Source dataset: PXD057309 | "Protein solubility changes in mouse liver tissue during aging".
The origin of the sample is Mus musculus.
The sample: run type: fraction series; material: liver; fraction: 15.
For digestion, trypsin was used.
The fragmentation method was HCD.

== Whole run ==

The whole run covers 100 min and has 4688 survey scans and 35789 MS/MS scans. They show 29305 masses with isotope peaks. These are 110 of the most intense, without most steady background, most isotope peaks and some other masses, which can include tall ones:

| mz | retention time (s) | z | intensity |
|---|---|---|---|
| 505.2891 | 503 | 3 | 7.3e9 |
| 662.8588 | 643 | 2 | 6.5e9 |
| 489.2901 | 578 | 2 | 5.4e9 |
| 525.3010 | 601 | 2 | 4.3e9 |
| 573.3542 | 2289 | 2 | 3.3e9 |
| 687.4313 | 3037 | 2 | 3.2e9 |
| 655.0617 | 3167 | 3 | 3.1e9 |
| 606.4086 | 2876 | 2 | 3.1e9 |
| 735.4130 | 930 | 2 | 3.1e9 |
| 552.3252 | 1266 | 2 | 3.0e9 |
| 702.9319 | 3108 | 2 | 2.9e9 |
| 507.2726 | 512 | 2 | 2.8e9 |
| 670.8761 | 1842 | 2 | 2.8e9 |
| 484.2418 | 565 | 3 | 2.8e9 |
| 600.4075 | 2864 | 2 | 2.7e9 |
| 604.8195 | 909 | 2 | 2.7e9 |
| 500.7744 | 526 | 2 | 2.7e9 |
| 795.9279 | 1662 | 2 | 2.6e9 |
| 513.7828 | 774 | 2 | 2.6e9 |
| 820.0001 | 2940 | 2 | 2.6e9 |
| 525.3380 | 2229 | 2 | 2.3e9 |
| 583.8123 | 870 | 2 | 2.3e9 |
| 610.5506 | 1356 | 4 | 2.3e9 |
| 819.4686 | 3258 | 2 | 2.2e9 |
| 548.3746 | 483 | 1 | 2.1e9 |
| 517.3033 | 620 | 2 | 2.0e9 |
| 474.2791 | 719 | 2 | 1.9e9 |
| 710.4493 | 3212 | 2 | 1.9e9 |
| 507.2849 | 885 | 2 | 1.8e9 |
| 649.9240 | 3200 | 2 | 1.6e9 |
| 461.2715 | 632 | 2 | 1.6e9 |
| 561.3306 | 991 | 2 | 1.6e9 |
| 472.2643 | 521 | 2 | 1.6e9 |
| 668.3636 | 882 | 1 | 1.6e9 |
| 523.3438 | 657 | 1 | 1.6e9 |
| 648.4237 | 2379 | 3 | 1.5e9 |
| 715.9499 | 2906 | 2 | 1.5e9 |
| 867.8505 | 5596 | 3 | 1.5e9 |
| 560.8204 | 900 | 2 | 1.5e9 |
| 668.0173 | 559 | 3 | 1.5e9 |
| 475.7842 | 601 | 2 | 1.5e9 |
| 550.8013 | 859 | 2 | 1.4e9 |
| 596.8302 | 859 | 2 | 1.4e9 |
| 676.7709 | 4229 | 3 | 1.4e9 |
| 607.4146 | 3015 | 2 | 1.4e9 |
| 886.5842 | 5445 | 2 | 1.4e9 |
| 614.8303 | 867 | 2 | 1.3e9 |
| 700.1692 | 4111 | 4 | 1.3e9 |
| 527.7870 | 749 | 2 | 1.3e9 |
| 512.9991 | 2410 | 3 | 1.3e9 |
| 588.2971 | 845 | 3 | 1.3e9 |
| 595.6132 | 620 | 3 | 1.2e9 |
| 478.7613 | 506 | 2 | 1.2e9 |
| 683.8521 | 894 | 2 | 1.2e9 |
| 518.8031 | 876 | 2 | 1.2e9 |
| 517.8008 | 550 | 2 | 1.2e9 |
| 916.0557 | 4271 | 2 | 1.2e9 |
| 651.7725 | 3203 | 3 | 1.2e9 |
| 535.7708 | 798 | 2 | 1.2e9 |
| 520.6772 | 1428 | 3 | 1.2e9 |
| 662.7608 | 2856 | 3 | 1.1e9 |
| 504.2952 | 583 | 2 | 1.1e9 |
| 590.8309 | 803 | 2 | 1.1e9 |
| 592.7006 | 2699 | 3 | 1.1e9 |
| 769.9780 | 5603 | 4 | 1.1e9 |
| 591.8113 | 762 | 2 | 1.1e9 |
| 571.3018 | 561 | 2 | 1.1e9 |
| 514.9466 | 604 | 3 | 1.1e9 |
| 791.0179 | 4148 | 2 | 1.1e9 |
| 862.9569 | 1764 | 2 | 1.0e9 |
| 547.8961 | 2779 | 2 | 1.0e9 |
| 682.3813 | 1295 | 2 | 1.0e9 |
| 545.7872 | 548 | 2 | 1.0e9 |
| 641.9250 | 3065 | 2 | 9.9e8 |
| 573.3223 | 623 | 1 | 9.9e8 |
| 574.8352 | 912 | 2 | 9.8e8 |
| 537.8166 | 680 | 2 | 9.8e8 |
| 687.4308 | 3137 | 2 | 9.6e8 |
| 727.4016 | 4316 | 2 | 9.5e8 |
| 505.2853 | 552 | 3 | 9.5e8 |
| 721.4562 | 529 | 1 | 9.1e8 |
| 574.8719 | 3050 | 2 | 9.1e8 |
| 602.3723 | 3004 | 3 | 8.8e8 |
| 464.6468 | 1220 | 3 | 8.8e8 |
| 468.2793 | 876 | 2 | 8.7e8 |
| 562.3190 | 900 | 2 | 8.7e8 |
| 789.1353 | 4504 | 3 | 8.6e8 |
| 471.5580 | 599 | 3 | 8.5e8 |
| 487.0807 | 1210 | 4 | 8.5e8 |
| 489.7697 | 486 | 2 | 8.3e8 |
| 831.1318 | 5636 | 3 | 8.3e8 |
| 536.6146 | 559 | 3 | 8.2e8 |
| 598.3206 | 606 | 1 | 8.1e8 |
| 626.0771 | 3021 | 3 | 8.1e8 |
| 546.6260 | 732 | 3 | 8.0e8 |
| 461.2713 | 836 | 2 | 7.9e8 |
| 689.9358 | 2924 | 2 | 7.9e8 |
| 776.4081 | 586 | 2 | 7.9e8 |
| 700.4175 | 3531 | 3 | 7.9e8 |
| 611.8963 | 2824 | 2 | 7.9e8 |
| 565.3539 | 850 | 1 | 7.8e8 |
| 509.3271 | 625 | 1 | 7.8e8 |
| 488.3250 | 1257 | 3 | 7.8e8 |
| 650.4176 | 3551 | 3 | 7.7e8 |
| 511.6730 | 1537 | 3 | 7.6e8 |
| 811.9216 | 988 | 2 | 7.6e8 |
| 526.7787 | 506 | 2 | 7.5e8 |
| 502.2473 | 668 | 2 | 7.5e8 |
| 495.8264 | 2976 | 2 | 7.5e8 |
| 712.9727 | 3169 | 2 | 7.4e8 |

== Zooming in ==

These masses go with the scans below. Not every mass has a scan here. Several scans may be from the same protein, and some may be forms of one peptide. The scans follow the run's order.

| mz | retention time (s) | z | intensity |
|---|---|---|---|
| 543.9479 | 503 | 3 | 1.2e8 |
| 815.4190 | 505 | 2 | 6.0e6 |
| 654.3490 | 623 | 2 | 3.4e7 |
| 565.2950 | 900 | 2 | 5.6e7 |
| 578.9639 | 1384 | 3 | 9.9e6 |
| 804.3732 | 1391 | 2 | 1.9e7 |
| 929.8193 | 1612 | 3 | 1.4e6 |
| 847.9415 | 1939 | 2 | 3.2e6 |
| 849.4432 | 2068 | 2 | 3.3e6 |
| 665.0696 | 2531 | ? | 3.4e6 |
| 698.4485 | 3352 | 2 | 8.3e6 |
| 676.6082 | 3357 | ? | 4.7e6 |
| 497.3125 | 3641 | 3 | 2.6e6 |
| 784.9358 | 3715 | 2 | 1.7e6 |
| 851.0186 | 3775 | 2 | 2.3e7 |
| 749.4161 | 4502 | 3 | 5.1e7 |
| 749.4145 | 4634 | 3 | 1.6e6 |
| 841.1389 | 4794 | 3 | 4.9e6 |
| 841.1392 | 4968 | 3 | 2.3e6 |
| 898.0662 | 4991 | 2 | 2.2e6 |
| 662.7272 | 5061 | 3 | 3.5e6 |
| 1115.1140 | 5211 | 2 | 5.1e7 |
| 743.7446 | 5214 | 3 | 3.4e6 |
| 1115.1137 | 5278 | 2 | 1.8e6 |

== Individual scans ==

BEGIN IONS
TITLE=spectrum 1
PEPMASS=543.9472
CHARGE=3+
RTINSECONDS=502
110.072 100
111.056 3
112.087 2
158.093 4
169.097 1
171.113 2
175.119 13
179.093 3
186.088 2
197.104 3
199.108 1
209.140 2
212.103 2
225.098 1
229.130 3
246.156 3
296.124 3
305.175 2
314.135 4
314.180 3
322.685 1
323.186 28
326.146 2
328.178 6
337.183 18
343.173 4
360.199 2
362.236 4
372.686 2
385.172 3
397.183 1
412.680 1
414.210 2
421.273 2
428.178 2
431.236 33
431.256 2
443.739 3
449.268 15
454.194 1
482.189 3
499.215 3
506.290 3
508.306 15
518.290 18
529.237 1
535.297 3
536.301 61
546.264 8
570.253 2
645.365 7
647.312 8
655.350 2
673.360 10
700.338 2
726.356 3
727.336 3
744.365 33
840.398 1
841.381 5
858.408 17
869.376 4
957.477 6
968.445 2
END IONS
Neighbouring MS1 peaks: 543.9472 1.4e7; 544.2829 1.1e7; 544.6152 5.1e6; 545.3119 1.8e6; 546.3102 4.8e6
Fragment assignments: y1 175.12, y2 246.16, y3 360.20, y4 431.24, y5 546.26, y6 647.31, y7 744.37, y7++ 372.69, y8 858.41, y9 957.48, b1 362.24, b2 449.27, b3 536.30, b4 673.36, b4++ 337.18, b6++ 443.74, y1-NH3 158.09, y2-NH3 229.13, y3-NH3 343.17, y4-NH3 414.21, y5-NH3 529.24, y7-H2O 726.36, y7-NH3 727.34, y8-H2O 840.40, y8-NH3 841.38, b2-H2O 431.26, b3-H2O 518.29, b4-H2O 655.35, b4-H2O++ 328.18, a2 421.27, a3 508.31, a4 645.37, PT-CO internal 171.11, AN internal 186.09, SH-CO internal 197.10, PT internal 199.11, NP internal 212.10, SH internal 225.10, PTD-H2O internal 296.12, PTD internal 314.14, PTDA internal 385.17, NPTD internal 428.18, PTDAN internal 499.22, PTDANA internal 570.25, immonium H 110.07, immonium R-NH3 112.09
Candidate: (tmtpro)-GSSHVNPTDANAR (confidence 99%)

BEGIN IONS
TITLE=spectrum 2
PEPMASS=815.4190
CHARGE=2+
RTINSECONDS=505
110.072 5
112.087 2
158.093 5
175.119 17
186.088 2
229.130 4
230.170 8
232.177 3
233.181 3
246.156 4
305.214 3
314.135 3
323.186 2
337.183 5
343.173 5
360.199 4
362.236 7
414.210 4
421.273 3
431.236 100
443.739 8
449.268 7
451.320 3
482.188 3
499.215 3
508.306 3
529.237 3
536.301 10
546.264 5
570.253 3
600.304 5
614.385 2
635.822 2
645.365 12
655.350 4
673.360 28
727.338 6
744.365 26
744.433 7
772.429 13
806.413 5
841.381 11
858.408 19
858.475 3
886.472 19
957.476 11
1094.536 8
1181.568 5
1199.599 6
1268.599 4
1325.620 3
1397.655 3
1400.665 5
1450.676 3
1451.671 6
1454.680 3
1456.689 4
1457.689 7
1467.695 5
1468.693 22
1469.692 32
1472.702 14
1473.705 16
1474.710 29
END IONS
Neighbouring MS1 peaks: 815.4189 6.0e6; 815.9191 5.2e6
Same neutral mass as scan 1, in a different charge state and at about the same time. Shared peaks include scan 1's y1, y2, y3, y4, y5, y7, y8 and y9.
Fragment assignments: y1 175.12, y2 246.16, y3 360.20, y4 431.24, y5 546.26, y7 744.37, y8 858.41, y9 957.48, y10 1094.54, y11 1181.57, y12 1268.60, b1 362.24, b2 449.27, b3 536.30, b4 673.36, b5 772.43, b6 886.47, b6++ 443.74, b9 1199.60, b9++ 600.30, b10++ 635.82, y1-NH3 158.09, y2-NH3 229.13, y3-NH3 343.17, y4-NH3 414.21, y5-NH3 529.24, y7-NH3 727.34, y8-NH3 841.38, b4-H2O 655.35, a2 421.27, a3 508.31, a4 645.37, a5 744.43, a6 858.48, precursor-H2O++ 806.41, AN internal 186.09, PTD internal 314.14, PTDAN internal 499.22, PTDANA internal 570.25, immonium H 110.07, immonium R-NH3 112.09, tag ion 305.21
Candidate: (tmtpro)-GSSHVNPTDANAR (confidence 99%)

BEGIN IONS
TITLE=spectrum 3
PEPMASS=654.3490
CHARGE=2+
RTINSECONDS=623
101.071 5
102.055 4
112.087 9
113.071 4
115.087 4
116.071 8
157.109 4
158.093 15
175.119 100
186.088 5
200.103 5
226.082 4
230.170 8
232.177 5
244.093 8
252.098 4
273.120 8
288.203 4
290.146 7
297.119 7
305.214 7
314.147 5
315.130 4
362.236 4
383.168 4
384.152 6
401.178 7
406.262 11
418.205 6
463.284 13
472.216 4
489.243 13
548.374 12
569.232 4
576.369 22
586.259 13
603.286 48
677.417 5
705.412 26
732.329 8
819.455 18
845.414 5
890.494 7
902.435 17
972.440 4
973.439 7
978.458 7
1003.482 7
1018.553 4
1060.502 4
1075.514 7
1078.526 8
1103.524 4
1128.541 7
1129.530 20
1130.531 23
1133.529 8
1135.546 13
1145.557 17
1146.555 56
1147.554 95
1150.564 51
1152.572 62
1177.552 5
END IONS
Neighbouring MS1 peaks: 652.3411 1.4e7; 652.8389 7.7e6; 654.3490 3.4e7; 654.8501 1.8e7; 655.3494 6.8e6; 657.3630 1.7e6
Fragment assignments: y1 175.12, y2 290.15, y3 418.21, y4 489.24, y5 603.29, y6 732.33, y7 845.41, y8 902.44, b1 406.26, b2 463.28, b3 576.37, b4 705.41, b5 819.46, b6 890.49, b7 1018.55, y1-H2O 157.11, y1-NH3 158.09, y2-NH3 273.12, y3-NH3 401.18, y4-NH3 472.22, y5-NH3 586.26, a3 548.37, a4 677.42, NA internal 186.09, AQ internal 200.10, EN-H2O internal 226.08, EN internal 244.09, ENA-H2O internal 297.12, NAQ internal 314.15, ENA internal 315.13, immonium Q 101.07, immonium E 102.06, immonium R-NH3 112.09, tag ion 305.21
Candidate: (tmtpro)-TGLENAQDR (confidence 99%)

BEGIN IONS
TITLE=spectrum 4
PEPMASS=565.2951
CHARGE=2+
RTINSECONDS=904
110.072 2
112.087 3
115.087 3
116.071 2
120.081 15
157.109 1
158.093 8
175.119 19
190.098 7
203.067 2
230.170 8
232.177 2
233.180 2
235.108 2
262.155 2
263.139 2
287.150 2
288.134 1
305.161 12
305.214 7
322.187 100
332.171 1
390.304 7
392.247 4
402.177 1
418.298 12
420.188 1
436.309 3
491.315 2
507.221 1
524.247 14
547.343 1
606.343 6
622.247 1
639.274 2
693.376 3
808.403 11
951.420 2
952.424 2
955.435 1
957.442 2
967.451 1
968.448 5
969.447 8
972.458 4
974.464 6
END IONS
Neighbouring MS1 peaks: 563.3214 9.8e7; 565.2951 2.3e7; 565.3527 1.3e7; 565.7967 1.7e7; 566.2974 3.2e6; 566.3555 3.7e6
Fragment assignments: y1 175.12, y2 322.19, y4 524.25, y5 639.27, b1 392.25, b2 491.32, b3 606.34, b4 693.38, b5 808.40, y1-H2O 157.11, y1-NH3 158.09, y2-NH3 305.16, y3-NH3 420.19, y4-NH3 507.22, y5-NH3 622.25, DS internal 203.07, immonium R-NH3 112.09, immonium F 120.08, tag ion 305.21
Candidate: (tmtpro)-SVDSDFR (confidence 99%)

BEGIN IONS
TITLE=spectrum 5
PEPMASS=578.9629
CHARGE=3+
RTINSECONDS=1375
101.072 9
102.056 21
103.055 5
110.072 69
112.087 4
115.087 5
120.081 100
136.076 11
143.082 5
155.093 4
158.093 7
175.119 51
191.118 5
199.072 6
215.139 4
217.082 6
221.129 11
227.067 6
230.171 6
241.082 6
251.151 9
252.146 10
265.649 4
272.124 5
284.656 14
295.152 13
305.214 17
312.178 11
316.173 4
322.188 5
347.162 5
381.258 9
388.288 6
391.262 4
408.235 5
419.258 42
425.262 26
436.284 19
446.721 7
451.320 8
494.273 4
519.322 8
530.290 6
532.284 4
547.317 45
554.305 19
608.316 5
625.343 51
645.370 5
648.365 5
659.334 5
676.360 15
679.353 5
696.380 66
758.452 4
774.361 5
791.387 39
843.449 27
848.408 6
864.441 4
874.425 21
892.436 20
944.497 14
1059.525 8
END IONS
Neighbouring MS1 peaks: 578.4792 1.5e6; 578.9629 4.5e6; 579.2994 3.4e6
Fragment assignments: y1 175.12, y2 312.18, y3 425.26, y4 554.31, y5 625.34, y6 696.38, y7 843.45, y8 944.50, y9 1059.53, b1 419.26, b2 547.32, b3 676.36, b4 791.39, b5 892.44, y1-NH3 158.09, y2-NH3 295.15, y3-NH3 408.24, y5-NH3 608.32, y6-NH3 679.35, b2-NH3 530.29, b3-NH3 659.33, b4-NH3 774.36, b5-H2O 874.43, a1 391.26, a2 519.32, a3 648.37, a5 864.44, AA-CO internal 115.09, AA internal 143.08, DT-H2O internal 199.07, DT internal 217.08, LH internal 251.15, AAE internal 272.12, immonium Q 101.07, immonium E 102.06, immonium H 110.07, immonium R-NH3 112.09, immonium F 120.08, tag ion 305.21
Candidate: (tmtpro)-NQEDTFAAELHR (confidence 99%)

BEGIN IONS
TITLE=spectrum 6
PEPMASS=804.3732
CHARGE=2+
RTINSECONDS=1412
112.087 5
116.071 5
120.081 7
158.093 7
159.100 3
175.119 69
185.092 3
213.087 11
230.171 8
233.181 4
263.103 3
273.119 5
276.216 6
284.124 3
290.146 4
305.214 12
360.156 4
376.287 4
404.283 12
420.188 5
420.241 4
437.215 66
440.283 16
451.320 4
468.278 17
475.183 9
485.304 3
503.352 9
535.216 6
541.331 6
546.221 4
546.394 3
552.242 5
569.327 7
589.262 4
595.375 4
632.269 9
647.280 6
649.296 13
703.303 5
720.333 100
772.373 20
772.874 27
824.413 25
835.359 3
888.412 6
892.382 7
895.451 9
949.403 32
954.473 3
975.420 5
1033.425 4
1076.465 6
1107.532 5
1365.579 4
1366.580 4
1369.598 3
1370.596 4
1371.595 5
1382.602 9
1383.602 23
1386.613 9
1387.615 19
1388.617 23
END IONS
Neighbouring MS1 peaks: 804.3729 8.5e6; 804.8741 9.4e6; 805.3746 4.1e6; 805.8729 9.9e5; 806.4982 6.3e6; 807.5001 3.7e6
Fragment assignments: y1 175.12, y2 290.15, y3 437.22, y4 552.24, y5 649.30, y6 720.33, y7 835.36, y8 892.38, b1 468.28, b2 569.33, b5 888.41, y1-NH3 158.09, y2-NH3 273.12, y3-NH3 420.19, y4-NH3 535.22, y5-NH3 632.27, y6-NH3 703.30, y9-CH4SO 975.42, y10-CH4SO 1076.47, b5-CH4SO 824.41, b6-CH4SO 895.45, b8-CH4SO 1107.53, a1 440.28, a2 541.33, precursor-CH4SO++ 772.37, PD-CO internal 185.09, PD internal 213.09, DF internal 263.10, DAP internal 284.12, PDF internal 360.16, PDFD internal 475.18, immonium R-NH3 112.09, immonium F 120.08, tag ion 305.21, precursor-CH4SO++ 13C 772.87
Candidate: (tmtpro)-YTM(ox)GDAPDFDR (confidence 99%)

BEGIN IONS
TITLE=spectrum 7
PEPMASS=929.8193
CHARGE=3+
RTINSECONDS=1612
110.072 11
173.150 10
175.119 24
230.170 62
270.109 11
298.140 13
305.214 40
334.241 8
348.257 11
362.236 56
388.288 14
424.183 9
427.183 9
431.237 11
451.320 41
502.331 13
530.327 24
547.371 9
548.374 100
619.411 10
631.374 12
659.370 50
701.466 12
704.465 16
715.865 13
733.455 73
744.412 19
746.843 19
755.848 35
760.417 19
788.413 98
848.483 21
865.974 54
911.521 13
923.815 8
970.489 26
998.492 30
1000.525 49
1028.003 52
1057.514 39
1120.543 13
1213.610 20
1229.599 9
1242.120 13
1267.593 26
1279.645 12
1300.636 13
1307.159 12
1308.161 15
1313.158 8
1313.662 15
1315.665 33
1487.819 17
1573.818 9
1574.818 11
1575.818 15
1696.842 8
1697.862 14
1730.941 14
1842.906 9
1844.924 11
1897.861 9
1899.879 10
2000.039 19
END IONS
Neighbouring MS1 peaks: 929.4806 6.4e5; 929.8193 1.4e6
Fragment assignments: y1 451.32, y2 548.37, y3 619.41, y5 733.46, y6 848.48, y12 1487.82, y12++ 744.41, y15 1730.94, y15++ 865.97, y18 2000.04, y18++ 1000.53, y22++ 1213.61, b1 362.24, b3 530.33, b4 659.37, b5 788.41, b8 1057.51, b10 1229.60, b11 1300.64, b17++ 970.49, b18++ 1028.00, b21++ 1120.54, a1 334.24, a3 502.33, a4 631.37, a5 760.42, precursor-H2O+++ 923.82, PGD internal 270.11, PAE internal 298.14, PAEE internal 427.18, tag ion 305.21
Candidate: (tmtpro)-GPAEEPGDATAPGTRLDDGGAPK(tmtpro) (confidence 99%)

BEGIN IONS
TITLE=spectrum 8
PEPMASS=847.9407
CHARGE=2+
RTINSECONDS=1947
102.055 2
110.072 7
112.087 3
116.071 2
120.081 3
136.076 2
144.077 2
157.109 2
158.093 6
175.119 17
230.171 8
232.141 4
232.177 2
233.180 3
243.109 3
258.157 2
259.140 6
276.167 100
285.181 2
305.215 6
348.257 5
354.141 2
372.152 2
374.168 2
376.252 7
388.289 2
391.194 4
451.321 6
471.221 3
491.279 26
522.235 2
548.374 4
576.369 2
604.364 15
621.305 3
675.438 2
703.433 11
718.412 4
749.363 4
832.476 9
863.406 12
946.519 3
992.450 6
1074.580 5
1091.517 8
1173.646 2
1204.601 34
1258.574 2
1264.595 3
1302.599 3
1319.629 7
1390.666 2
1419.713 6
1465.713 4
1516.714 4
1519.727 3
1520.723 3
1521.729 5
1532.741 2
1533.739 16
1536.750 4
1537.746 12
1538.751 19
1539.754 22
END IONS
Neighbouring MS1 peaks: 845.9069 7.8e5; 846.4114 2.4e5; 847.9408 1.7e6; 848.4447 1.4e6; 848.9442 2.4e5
Fragment assignments: y1 175.12, y2 276.17, y3 391.19, y4 522.24, y5 621.31, y6 749.36, y7 863.41, y8 992.45, y9 1091.52, y10 1204.60, y11 1319.63, b1 376.25, b2 491.28, b3 604.36, b4 703.43, b5 832.48, b6 946.52, b7 1074.58, b8 1173.65, b10 1419.71, y1-H2O 157.11, y1-NH3 158.09, y2-H2O 258.16, y2-NH3 259.14, y3-NH3 374.17, y11-NH3 1302.60, a1 348.26, a3 576.37, a4 675.44, NQ internal 243.11, ENQ-H2O internal 354.14, ENQ internal 372.15, VENQ internal 471.22, immonium E 102.06, immonium R-NH3 112.09, tag ion 305.22
Candidate: (tmtpro)-ADIVENQVMDTR (confidence 99%)

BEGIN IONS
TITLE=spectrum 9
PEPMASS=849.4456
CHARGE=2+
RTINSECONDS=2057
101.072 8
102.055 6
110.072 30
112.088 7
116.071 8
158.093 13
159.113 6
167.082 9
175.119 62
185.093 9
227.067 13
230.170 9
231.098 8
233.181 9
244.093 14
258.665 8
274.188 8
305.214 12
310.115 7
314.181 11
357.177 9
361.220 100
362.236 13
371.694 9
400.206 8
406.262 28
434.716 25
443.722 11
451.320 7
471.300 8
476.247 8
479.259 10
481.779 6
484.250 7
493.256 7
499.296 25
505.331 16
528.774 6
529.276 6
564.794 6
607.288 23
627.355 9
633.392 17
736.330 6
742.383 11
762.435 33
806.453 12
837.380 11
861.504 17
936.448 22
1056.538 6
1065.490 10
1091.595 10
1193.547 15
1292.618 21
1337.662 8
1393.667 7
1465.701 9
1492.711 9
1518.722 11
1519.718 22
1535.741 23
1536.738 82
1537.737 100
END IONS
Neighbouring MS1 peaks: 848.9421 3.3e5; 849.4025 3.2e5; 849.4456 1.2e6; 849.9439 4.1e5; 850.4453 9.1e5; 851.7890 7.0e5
Fragment assignments: y1 175.12, y2 274.19, y3 361.22, y4 476.25, y5 607.29, y6 736.33, y7 837.38, y8 936.45, y9 1065.49, y10 1193.55, y11 1292.62, b1 406.26, b2 505.33, b3 633.39, b4 762.44, b5 861.50, b7 1091.60, b9 1337.66, y1-NH3 158.09, TE internal 231.10, VQE internal 357.18, immonium Q 101.07, immonium E 102.06, immonium R-NH3 112.09, tag ion 305.21
Candidate: (tmtpro)-TVQEVTEMDSVR (confidence 99%)

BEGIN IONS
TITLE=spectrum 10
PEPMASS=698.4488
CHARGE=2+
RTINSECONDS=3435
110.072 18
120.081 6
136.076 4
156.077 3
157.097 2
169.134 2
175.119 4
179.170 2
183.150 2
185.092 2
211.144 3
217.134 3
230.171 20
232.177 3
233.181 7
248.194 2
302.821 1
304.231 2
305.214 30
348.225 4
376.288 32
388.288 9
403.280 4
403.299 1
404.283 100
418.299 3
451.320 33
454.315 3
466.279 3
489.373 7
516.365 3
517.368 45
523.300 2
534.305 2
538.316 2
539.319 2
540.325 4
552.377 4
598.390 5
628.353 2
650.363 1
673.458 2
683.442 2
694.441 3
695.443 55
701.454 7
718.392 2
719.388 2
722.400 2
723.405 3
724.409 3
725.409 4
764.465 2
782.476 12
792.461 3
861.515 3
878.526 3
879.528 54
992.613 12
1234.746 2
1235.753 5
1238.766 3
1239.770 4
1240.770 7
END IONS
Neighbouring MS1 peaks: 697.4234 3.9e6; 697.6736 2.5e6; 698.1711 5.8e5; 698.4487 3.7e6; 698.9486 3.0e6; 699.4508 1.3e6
Fragment assignments: y1 451.32, y2 598.39, y3 695.44, y4 782.48, y5 879.53, y6 992.61, b1 404.28, b2 517.37, b4 701.45, y4-H2O 764.47, y5-H2O 861.52, b4-H2O 683.44, a1 376.29, a2 489.37, a4 673.46, PS-CO internal 157.10, IP-CO internal 183.15, PS internal 185.09, IP internal 211.14, immonium F 120.08, tag ion 305.21
Candidate: (tmtpro)-VIPSPFK(tmtpro) (confidence 99%)

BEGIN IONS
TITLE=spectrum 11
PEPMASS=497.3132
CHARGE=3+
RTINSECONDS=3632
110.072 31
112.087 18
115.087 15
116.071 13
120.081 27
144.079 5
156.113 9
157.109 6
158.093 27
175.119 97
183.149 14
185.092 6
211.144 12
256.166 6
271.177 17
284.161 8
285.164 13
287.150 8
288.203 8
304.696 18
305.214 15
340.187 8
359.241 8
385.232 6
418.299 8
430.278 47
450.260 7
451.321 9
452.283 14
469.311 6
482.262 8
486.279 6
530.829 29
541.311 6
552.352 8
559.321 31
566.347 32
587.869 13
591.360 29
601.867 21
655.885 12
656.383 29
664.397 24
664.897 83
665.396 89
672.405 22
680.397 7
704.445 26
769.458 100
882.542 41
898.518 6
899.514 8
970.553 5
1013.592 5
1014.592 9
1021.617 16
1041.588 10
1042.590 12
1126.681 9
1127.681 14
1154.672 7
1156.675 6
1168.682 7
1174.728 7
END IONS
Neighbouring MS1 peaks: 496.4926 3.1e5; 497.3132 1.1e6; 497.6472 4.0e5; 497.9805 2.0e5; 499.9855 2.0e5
Fragment assignments: y1 175.12, y2 288.20, y3 359.24, y4 430.28, y5 559.32, y6 672.41, y7 769.46, y7++ 385.23, y8 882.54, b1 452.28, b2++ 304.70, b6++ 530.83, b7++ 566.35, b8++ 601.87, y1-H2O 157.11, y1-NH3 158.09, y2-NH3 271.18, y5-H2O 541.31, y9-NH3 1021.62, b2-NH3 591.36, b3-NH3 704.45, LP-CO internal 183.15, LP internal 211.14, AAL internal 256.17, PLE internal 340.19, PLEAA internal 482.26, immonium R-NH3 112.09, immonium F 120.08, tag ion 305.21
Candidate: (tmtpro)-FRLPLEAALR (confidence 99%)

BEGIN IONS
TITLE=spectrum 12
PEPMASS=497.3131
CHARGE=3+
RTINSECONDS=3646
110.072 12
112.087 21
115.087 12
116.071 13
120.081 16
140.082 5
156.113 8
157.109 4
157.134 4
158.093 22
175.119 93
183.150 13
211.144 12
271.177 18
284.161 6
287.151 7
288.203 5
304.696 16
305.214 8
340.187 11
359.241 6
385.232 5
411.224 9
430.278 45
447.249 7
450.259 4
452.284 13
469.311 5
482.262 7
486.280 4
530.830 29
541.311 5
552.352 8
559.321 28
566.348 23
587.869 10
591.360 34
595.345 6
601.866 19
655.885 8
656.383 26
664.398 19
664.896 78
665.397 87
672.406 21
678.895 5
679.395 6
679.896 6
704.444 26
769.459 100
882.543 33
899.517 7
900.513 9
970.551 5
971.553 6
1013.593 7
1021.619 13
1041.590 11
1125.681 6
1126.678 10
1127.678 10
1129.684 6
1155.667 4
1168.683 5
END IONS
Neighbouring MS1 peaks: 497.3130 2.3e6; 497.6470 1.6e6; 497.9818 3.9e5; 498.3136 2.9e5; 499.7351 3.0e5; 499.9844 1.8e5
Same precursor as scan 11 and at about the same time. The peaks in common include scan 11's y2, y3, y4, y5, y6, y7, y7++ and y8.
Fragment assignments: y1 175.12, y2 288.20, y3 359.24, y4 430.28, y5 559.32, y6 672.41, y7 769.46, y7++ 385.23, y8 882.54, b1 452.28, b2++ 304.70, b6++ 530.83, b7++ 566.35, b8++ 601.87, y1-H2O 157.11, y1-NH3 158.09, y2-NH3 271.18, y5-H2O 541.31, y9-NH3 1021.62, b2-NH3 591.36, b3-NH3 704.44, LP-CO internal 183.15, LP internal 211.14, PLE internal 340.19, PLEA internal 411.22, PLEAA internal 482.26, PLEAAL internal 595.35, immonium R-NH3 112.09, immonium F 120.08, tag ion 305.21
Candidate: (tmtpro)-FRLPLEAALR (confidence 99%)

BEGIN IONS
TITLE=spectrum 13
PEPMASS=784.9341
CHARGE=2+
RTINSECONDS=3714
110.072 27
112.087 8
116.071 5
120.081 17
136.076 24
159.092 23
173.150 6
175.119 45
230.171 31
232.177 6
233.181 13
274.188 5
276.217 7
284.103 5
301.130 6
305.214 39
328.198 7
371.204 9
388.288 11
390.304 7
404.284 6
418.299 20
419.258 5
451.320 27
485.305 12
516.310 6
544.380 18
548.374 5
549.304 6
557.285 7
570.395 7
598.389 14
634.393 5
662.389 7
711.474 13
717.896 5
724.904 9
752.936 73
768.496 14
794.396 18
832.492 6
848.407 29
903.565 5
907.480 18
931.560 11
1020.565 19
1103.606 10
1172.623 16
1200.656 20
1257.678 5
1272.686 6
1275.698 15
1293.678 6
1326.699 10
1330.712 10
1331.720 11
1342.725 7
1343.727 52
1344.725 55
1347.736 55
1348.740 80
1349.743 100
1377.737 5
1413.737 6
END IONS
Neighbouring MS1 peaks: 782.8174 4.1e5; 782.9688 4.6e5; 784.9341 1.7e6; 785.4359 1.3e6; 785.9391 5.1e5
Fragment assignments: y1 175.12, y2 274.19, y6 794.40, y7 907.48, y8 1020.57, b2 549.30, b3 662.39, b5 832.49, y3-NH3 371.20, y4-NH3 557.29, y9-CH4SO 1103.61, b2-CH4SO 485.31, b3-CH4SO 598.39, b4-CH4SO 711.47, b5-CH4SO 768.50, b6-CH4SO 931.56, a3 634.39, precursor-CH4SO++ 752.94, immonium R-NH3 112.09, immonium Y 136.08, immonium W 159.09, tag ion 305.21
Candidate: (tmtpro)-PM(ox)ILGYWNVR (confidence 99%)

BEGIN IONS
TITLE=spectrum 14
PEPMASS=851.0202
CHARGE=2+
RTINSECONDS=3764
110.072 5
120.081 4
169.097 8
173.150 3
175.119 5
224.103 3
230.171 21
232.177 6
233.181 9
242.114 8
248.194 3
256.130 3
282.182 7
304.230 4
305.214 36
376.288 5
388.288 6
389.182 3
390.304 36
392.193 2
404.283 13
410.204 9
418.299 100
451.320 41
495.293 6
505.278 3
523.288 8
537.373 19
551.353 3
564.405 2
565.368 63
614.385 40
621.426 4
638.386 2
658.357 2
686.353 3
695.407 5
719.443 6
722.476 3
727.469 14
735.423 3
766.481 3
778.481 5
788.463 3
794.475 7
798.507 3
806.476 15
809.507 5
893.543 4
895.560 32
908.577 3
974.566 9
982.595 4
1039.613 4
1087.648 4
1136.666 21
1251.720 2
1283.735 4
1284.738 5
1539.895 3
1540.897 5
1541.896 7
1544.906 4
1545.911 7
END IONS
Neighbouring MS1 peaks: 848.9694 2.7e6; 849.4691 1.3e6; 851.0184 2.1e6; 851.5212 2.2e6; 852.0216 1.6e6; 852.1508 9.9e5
Fragment assignments: y1 451.32, y2 614.39, y3 727.47, y4 798.51, y5 895.56, y6 982.60, y7 1039.61, y8 1136.67, y9 1283.74, b1 418.30, b2 565.37, b4 719.44, b5 806.48, b7 974.57, b8 1087.65, b5-H2O 788.46, a1 390.30, a2 537.37, a5 778.48, PA internal 169.10, PGS-H2O internal 224.10, PGS internal 242.11, SPA internal 256.13, PAI internal 282.18, FPGS internal 389.18, PGSPA internal 410.20, PGSPAI internal 523.29, immonium F 120.08, tag ion 305.21, y9 13C 1284.74
Candidate: (tmtpro)-LFPGSPAIYK(tmtpro) (confidence 99%)
Likely co-fragmented peptide: (tmtpro)-VFSGVVSTGLK(tmtpro) [z=2] - b2 551.35, y2 564.41, y3 621.43, b3 638.39, b4 695.41, y4 722.48, b5 794.48, y5 809.51, b6 893.54, y6 908.58

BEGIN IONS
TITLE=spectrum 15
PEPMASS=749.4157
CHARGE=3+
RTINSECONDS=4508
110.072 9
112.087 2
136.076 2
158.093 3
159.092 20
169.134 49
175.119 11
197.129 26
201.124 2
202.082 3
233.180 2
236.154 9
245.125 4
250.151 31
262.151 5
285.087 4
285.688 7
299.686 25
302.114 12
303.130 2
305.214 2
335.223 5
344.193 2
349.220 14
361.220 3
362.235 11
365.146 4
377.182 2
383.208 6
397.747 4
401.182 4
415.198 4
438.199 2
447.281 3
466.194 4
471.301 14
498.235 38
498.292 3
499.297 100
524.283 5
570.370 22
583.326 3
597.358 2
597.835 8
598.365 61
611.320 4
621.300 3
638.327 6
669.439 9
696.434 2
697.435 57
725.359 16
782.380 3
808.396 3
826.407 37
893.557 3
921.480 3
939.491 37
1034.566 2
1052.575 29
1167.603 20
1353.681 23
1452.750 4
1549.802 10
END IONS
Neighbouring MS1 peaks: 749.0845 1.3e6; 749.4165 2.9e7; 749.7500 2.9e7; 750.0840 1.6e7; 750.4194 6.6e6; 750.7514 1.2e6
Fragment assignments: y1 175.12, y2 262.15, y3 361.22, y4 524.28, y5 638.33, y6 725.36, y7 826.41, y8 939.49, y9 1052.58, y10 1167.60, y11 1353.68, y12 1452.75, y13 1549.80, b1 362.24, b2 499.30, b2++ 250.15, b3 598.37, b3++ 299.69, b4 697.44, b4++ 349.22, b5++ 397.75, b6 893.56, b6++ 447.28, b8++ 597.84, y1-NH3 158.09, y2-NH3 245.13, y3-NH3 344.19, y5-NH3 621.30, y7-H2O 808.40, y8-H2O 921.48, y9-H2O 1034.57, a2 471.30, a3 570.37, a4 669.44, VP-CO internal 169.13, VP internal 197.13, SN internal 202.08, WD internal 302.11, TSN internal 303.13, SNY internal 365.15, NYV internal 377.18, PVW internal 383.21, VWD internal 401.18, WDI internal 415.20, TSNY internal 466.19, PVWD internal 498.24, PVWDI internal 611.32, immonium H 110.07, immonium R-NH3 112.09, immonium Y 136.08, immonium W 159.09, tag ion 305.21
Candidate: (tmtpro)-GHVVPVWDILTSNYVSR (confidence 99%)

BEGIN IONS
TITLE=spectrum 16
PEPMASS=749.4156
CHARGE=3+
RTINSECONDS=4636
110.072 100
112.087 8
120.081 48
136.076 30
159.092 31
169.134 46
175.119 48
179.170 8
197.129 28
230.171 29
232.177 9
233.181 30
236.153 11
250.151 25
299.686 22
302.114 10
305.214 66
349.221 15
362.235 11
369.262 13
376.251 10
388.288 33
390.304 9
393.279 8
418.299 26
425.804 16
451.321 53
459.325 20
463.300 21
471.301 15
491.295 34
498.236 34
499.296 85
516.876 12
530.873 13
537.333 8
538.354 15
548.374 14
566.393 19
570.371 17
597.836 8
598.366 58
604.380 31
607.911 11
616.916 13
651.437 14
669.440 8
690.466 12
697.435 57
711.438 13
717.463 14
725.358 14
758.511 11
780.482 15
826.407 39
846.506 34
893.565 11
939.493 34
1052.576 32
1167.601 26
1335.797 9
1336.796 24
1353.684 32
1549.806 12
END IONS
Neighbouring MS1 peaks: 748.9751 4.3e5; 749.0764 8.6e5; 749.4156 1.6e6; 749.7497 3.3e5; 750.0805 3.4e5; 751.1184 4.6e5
The same precursor as scan 15, but 2 min later. Recurring here: that scan's y1, y6, y7, y8, y9, y10, y11 and y13.
Fragment assignments: y1 175.12, y6 725.36, y7 826.41, y8 939.49, y9 1052.58, y10 1167.60, y11 1353.68, y13 1549.81, b1 362.24, b2 499.30, b2++ 250.15, b3 598.37, b3++ 299.69, b4 697.44, b4++ 349.22, b8++ 597.84, a2 471.30, a3 570.37, a4 669.44, VP-CO internal 169.13, VP internal 197.13, WD internal 302.11, PVWD internal 498.24, immonium H 110.07, immonium R-NH3 112.09, immonium Y 136.08, immonium W 159.09, tag ion 305.21
Candidate: (tmtpro)-GHVVPVWDILTSNYVSR (confidence 99%)

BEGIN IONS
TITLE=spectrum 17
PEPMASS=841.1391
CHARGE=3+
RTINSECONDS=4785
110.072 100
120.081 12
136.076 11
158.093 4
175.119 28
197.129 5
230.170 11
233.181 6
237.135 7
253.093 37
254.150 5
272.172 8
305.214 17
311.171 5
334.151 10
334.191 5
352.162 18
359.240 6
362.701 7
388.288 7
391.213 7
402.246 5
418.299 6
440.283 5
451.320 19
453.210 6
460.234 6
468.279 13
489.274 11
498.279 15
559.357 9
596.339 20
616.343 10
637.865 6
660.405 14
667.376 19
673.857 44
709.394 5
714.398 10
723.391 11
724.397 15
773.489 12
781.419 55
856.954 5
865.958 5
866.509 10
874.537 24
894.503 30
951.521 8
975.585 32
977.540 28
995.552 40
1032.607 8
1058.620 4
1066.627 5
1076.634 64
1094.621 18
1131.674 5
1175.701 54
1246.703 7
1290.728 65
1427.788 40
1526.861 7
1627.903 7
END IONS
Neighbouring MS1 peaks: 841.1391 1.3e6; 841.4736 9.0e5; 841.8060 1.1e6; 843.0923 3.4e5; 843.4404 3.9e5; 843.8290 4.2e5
Fragment assignments: y1 175.12, y3 359.24, y5 559.36, y6 660.41, y7 773.49, y8 874.54, y9 975.59, y10 1076.63, y11 1175.70, y12 1290.73, y13 1427.79, y13++ 714.40, y14 1526.86, y15 1627.90, b1 468.28, b2 596.34, b3 667.38, b4 724.40, b5 781.42, b6 894.50, b7 995.55, b8 1094.62, b9++ 616.34, b10++ 673.86, b11++ 723.39, y1-NH3 158.09, y10-H2O 1058.62, b7-H2O 977.54, b14-H2O++ 865.96, a1 440.28, a6 866.51, a8 1066.63, VH internal 237.14, HD internal 253.09, VHD internal 352.16, TVHD internal 453.21, immonium H 110.07, immonium Y 136.08, tag ion 305.21
Candidate: (tmtpro)-YQAGGLTVHDVTTTLTSLLAR (confidence 99%)

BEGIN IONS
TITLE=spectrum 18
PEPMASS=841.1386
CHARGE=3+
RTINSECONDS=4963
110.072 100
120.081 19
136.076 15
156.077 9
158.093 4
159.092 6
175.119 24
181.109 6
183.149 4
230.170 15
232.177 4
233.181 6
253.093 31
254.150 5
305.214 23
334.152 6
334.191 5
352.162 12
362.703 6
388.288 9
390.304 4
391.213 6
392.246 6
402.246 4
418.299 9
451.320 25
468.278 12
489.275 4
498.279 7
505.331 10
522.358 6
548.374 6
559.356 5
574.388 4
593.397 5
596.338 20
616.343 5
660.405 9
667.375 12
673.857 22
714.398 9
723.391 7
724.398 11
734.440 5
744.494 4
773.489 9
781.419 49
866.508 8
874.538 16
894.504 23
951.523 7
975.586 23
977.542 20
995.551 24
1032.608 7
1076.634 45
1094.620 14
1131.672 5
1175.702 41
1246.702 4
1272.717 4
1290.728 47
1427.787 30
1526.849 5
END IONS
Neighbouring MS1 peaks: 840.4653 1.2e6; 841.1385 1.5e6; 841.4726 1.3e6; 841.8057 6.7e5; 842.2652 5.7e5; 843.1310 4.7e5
Same precursor as scan 17, but 3 min later. The peaks in common include scan 17's y8, y9, y10, y11, y12, y13, y13++ and y14.
Fragment assignments: y1 175.12, y5 559.36, y6 660.41, y7 773.49, y8 874.54, y9 975.59, y10 1076.63, y11 1175.70, y12 1290.73, y13 1427.79, y13++ 714.40, y14 1526.85, b1 468.28, b2 596.34, b3 667.38, b4 724.40, b5 781.42, b6 894.50, b7 995.55, b8 1094.62, b9++ 616.34, b10++ 673.86, b11++ 723.39, y1-NH3 158.09, y12-H2O 1272.72, b7-H2O 977.54, a6 866.51, HD internal 253.09, VHD internal 352.16, immonium H 110.07, immonium Y 136.08, tag ion 305.21
Candidate: (tmtpro)-YQAGGLTVHDVTTTLTSLLAR (confidence 99%)

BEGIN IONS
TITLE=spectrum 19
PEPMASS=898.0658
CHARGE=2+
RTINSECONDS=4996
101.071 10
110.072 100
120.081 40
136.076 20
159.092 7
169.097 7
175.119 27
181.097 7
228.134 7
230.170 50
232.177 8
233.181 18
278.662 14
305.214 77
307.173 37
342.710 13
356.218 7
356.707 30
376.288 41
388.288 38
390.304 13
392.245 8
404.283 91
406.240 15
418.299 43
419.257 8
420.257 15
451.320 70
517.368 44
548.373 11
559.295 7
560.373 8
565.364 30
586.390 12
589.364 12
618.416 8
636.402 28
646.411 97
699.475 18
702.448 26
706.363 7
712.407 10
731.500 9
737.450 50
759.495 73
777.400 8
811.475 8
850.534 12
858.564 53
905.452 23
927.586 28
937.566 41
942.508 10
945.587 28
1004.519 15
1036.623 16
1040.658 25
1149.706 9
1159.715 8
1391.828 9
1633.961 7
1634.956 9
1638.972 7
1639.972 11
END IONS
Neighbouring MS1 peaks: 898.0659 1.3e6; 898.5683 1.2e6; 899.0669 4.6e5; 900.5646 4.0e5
Fragment assignments: y1 451.32, y2 565.36, y3 636.40, y4 737.45, y5 850.53, y6 937.57, b1 404.28, b2 517.37, b3 646.41, b4 759.50, b5 858.56, b6 945.59, b6-H2O 927.59, a1 376.29, a3 618.42, a4 731.50, LEL internal 356.22, tag ion 305.21
Candidate: (tmtpro)-VLELVSITANK(tmtpro) (confidence 99%)

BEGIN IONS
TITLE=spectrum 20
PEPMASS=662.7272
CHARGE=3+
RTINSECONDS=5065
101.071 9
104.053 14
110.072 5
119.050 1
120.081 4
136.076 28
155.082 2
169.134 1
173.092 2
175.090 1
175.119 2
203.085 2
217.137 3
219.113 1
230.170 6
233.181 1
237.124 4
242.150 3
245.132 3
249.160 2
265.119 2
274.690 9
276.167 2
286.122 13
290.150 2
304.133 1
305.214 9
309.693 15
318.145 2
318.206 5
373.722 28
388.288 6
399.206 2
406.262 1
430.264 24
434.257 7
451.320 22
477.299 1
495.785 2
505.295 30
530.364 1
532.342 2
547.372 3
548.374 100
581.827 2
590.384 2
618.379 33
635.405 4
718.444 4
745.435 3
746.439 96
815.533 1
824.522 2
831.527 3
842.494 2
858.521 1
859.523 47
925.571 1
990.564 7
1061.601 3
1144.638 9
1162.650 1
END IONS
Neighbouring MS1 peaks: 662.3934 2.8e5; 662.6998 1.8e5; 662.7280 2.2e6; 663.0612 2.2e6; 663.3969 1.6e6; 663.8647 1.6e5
Fragment assignments: y1 451.32, y2 548.37, y2++ 274.69, y4 824.52, y5 925.57, b1 434.26, b2 505.30, b3 618.38, b4 746.44, b5 859.52, b6 990.56, b7 1061.60, b8 1162.65, y2-H2O 530.36, b5-NH3 842.49, b8-H2O 1144.64, a1 406.26, a2 477.30, a3 590.38, a4 718.44, a5 831.53, AT-H2O internal 155.08, AT internal 173.09, MA-CO internal 175.09, MA internal 203.09, LM-CO internal 217.14, TY-CO internal 237.12, LQ internal 242.15, LM internal 245.13, TY internal 265.12, MAT-H2O internal 286.12, MAT internal 304.13, immonium Q 101.07, immonium M 104.05, immonium Y 136.08, tag ion 305.21
Candidate: (tmtpro)-EALQLMATYLPK(tmtpro) (confidence 99%)

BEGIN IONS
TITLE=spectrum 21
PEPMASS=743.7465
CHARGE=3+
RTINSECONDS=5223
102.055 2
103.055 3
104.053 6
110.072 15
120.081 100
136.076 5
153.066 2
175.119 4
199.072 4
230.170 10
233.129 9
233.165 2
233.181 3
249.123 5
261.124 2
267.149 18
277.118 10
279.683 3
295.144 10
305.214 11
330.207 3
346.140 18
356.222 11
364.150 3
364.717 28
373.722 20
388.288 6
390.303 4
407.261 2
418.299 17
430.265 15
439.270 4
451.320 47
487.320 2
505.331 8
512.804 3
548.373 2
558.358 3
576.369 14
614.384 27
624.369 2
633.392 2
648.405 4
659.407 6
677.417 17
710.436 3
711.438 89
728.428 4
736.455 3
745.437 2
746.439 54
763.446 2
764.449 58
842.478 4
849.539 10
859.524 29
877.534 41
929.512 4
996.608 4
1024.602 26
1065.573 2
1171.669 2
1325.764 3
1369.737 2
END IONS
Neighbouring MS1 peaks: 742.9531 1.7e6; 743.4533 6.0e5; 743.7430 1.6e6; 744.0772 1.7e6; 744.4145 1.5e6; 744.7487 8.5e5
Fragment assignments: y1 451.32, y2 614.38, y3 711.44, y3++ 356.22, y4 842.48, y5 929.51, b1 418.30, b2 505.33, b3 576.37, b4 677.42, b5 764.45, b6 877.53, b7 1024.60, b8 1171.67, b2-H2O 487.32, b3-H2O 558.36, b4-H2O 659.41, b5-H2O 746.44, b6-H2O 859.52, b10-H2O 1369.74, a1 390.30, a3 548.37, a5 736.46, a6 849.54, a7 996.61, PY-CO internal 233.13, FE-CO internal 249.12, PY internal 261.12, FF-CO internal 267.15, FE internal 277.12, FF internal 295.14, FES-H2O internal 346.14, FES internal 364.15, immonium E 102.06, immonium M 104.05, immonium F 120.08, immonium Y 136.08, tag ion 305.21
Candidate: (tmtpro)-ISATSIFFESMPYK(tmtpro) (confidence 99%)

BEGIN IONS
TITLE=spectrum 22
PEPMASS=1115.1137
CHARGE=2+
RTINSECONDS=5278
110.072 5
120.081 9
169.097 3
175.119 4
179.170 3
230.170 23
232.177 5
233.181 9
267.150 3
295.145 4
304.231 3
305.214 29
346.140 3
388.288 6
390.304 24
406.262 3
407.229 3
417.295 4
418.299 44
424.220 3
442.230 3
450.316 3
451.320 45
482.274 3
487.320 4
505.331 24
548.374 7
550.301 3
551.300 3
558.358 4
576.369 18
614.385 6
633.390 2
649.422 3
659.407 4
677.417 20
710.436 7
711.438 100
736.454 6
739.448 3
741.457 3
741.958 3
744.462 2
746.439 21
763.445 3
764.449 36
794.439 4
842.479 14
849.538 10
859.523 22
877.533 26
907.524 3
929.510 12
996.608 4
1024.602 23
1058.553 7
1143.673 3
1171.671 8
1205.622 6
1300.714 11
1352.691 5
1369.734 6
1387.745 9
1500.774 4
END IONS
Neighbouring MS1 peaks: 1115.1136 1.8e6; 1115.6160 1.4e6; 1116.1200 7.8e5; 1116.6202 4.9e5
The same neutral mass as scan 21, at another charge. Recurring here: scan 21's b6, b7, b8, y1, y2, y3, y4 and y5.
Fragment assignments: y1 451.32, y2 614.39, y3 711.44, y4 842.48, y5 929.51, y6 1058.55, y7 1205.62, y8 1352.69, b1 418.30, b2 505.33, b3 576.37, b4 677.42, b5 764.45, b6 877.53, b7 1024.60, b8 1171.67, b9 1300.71, b10 1387.75, b2-H2O 487.32, b3-H2O 558.36, b4-H2O 659.41, b5-H2O 746.44, b6-H2O 859.52, b10-H2O 1369.73, b11-H2O 1500.77, a1 390.30, a3 548.37, a4 649.42, a5 736.45, a6 849.54, a7 996.61, a8 1143.67, FF-CO internal 267.15, FF internal 295.15, immonium F 120.08, tag ion 305.21
Candidate: (tmtpro)-ISATSIFFESMPYK(tmtpro) (confidence 99%)

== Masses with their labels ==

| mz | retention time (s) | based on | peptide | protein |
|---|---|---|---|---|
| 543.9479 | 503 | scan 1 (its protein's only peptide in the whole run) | (tmtpro)-GSSHVNPTDANAR | Pigr (rests on one peptide) |
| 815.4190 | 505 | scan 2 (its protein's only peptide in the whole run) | (tmtpro)-GSSHVNPTDANAR | Pigr (rests on one peptide) |
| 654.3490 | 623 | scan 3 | (tmtpro)-TGLENAQDR | Ranbp2 |
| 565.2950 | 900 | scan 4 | (tmtpro)-SVDSDFR | Ranbp2 |
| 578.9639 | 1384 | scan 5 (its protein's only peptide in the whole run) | (tmtpro)-NQEDTFAAELHR | Tubgcp4 (rests on one peptide) |
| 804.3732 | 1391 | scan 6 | (tmtpro)-YTM(ox)GDAPDFDR | Gstm1 |
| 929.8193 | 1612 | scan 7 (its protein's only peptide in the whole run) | (tmtpro)-GPAEEPGDATAPGTRLDDGGAPK(tmtpro) | Sdhaf1 (rests on one peptide) |
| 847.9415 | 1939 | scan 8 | (tmtpro)-ADIVENQVMDTR | Gstm1 |
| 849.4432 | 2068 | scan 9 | (tmtpro)-TVQEVTEMDSVR | Eppk1 |
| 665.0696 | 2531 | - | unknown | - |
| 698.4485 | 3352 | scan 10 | (tmtpro)-VIPSPFK(tmtpro) | Shmt2 |
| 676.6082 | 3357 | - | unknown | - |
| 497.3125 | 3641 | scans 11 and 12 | (tmtpro)-FRLPLEAALR | Eppk1 |
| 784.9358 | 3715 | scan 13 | (tmtpro)-PM(ox)ILGYWNVR | Gstm1 |
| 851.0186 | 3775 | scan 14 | (tmtpro)-LFPGSPAIYK(tmtpro) | Ranbp2 |
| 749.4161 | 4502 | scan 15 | (tmtpro)-GHVVPVWDILTSNYVSR | Eppk1 |
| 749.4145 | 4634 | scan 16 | (tmtpro)-GHVVPVWDILTSNYVSR | Eppk1 |
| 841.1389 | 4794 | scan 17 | (tmtpro)-YQAGGLTVHDVTTTLTSLLAR | Eppk1 |
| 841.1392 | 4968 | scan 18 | (tmtpro)-YQAGGLTVHDVTTTLTSLLAR | Eppk1 |
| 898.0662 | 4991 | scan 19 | (tmtpro)-VLELVSITANK(tmtpro) | Shmt2 |
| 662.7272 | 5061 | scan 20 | (tmtpro)-EALQLMATYLPK(tmtpro) | Psmd1 |
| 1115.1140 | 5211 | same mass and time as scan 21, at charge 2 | (tmtpro)-ISATSIFFESMPYK(tmtpro) | Shmt2 (or a close relative) |
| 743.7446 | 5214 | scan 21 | (tmtpro)-ISATSIFFESMPYK(tmtpro) | Shmt2 (or a close relative) |
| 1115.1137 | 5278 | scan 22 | (tmtpro)-ISATSIFFESMPYK(tmtpro) | Shmt2 (or a close relative) |

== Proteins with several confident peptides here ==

- Scans 3, 4 and 14: 3 peptides of E3 SUMO-protein ligase RanBP2 (Ranbp2, Q9ERU9). These scans cover residues 124-133, 1394-1402 and 1457-1463 of its 3053 residues.
- Scans 6, 8 and 13: 3 peptides of Glutathione S-transferase Mu 1 (Gstm1, P10649). These scans cover residues 2-11, 33-43 and 97-108 of its 218 residues.
- Scans 9, 11, 12, 15, 16, 17 and 18: 4 peptides of Epiplakin (Eppk1, Q8R0W0). These scans cover residues 418-427, 1561-1572, 2483-2503 and 6136-6152 of its 6548 residues.
- Scans 10, 19, 21 and 22: 3 peptides of Serine hydroxymethyltransferase, mitochondrial (Shmt2, Q9CZN7). These scans cover residues 183-196, 263-269 and 399-409 of its 504 residues. 1 of the peptides could also come from a close relative.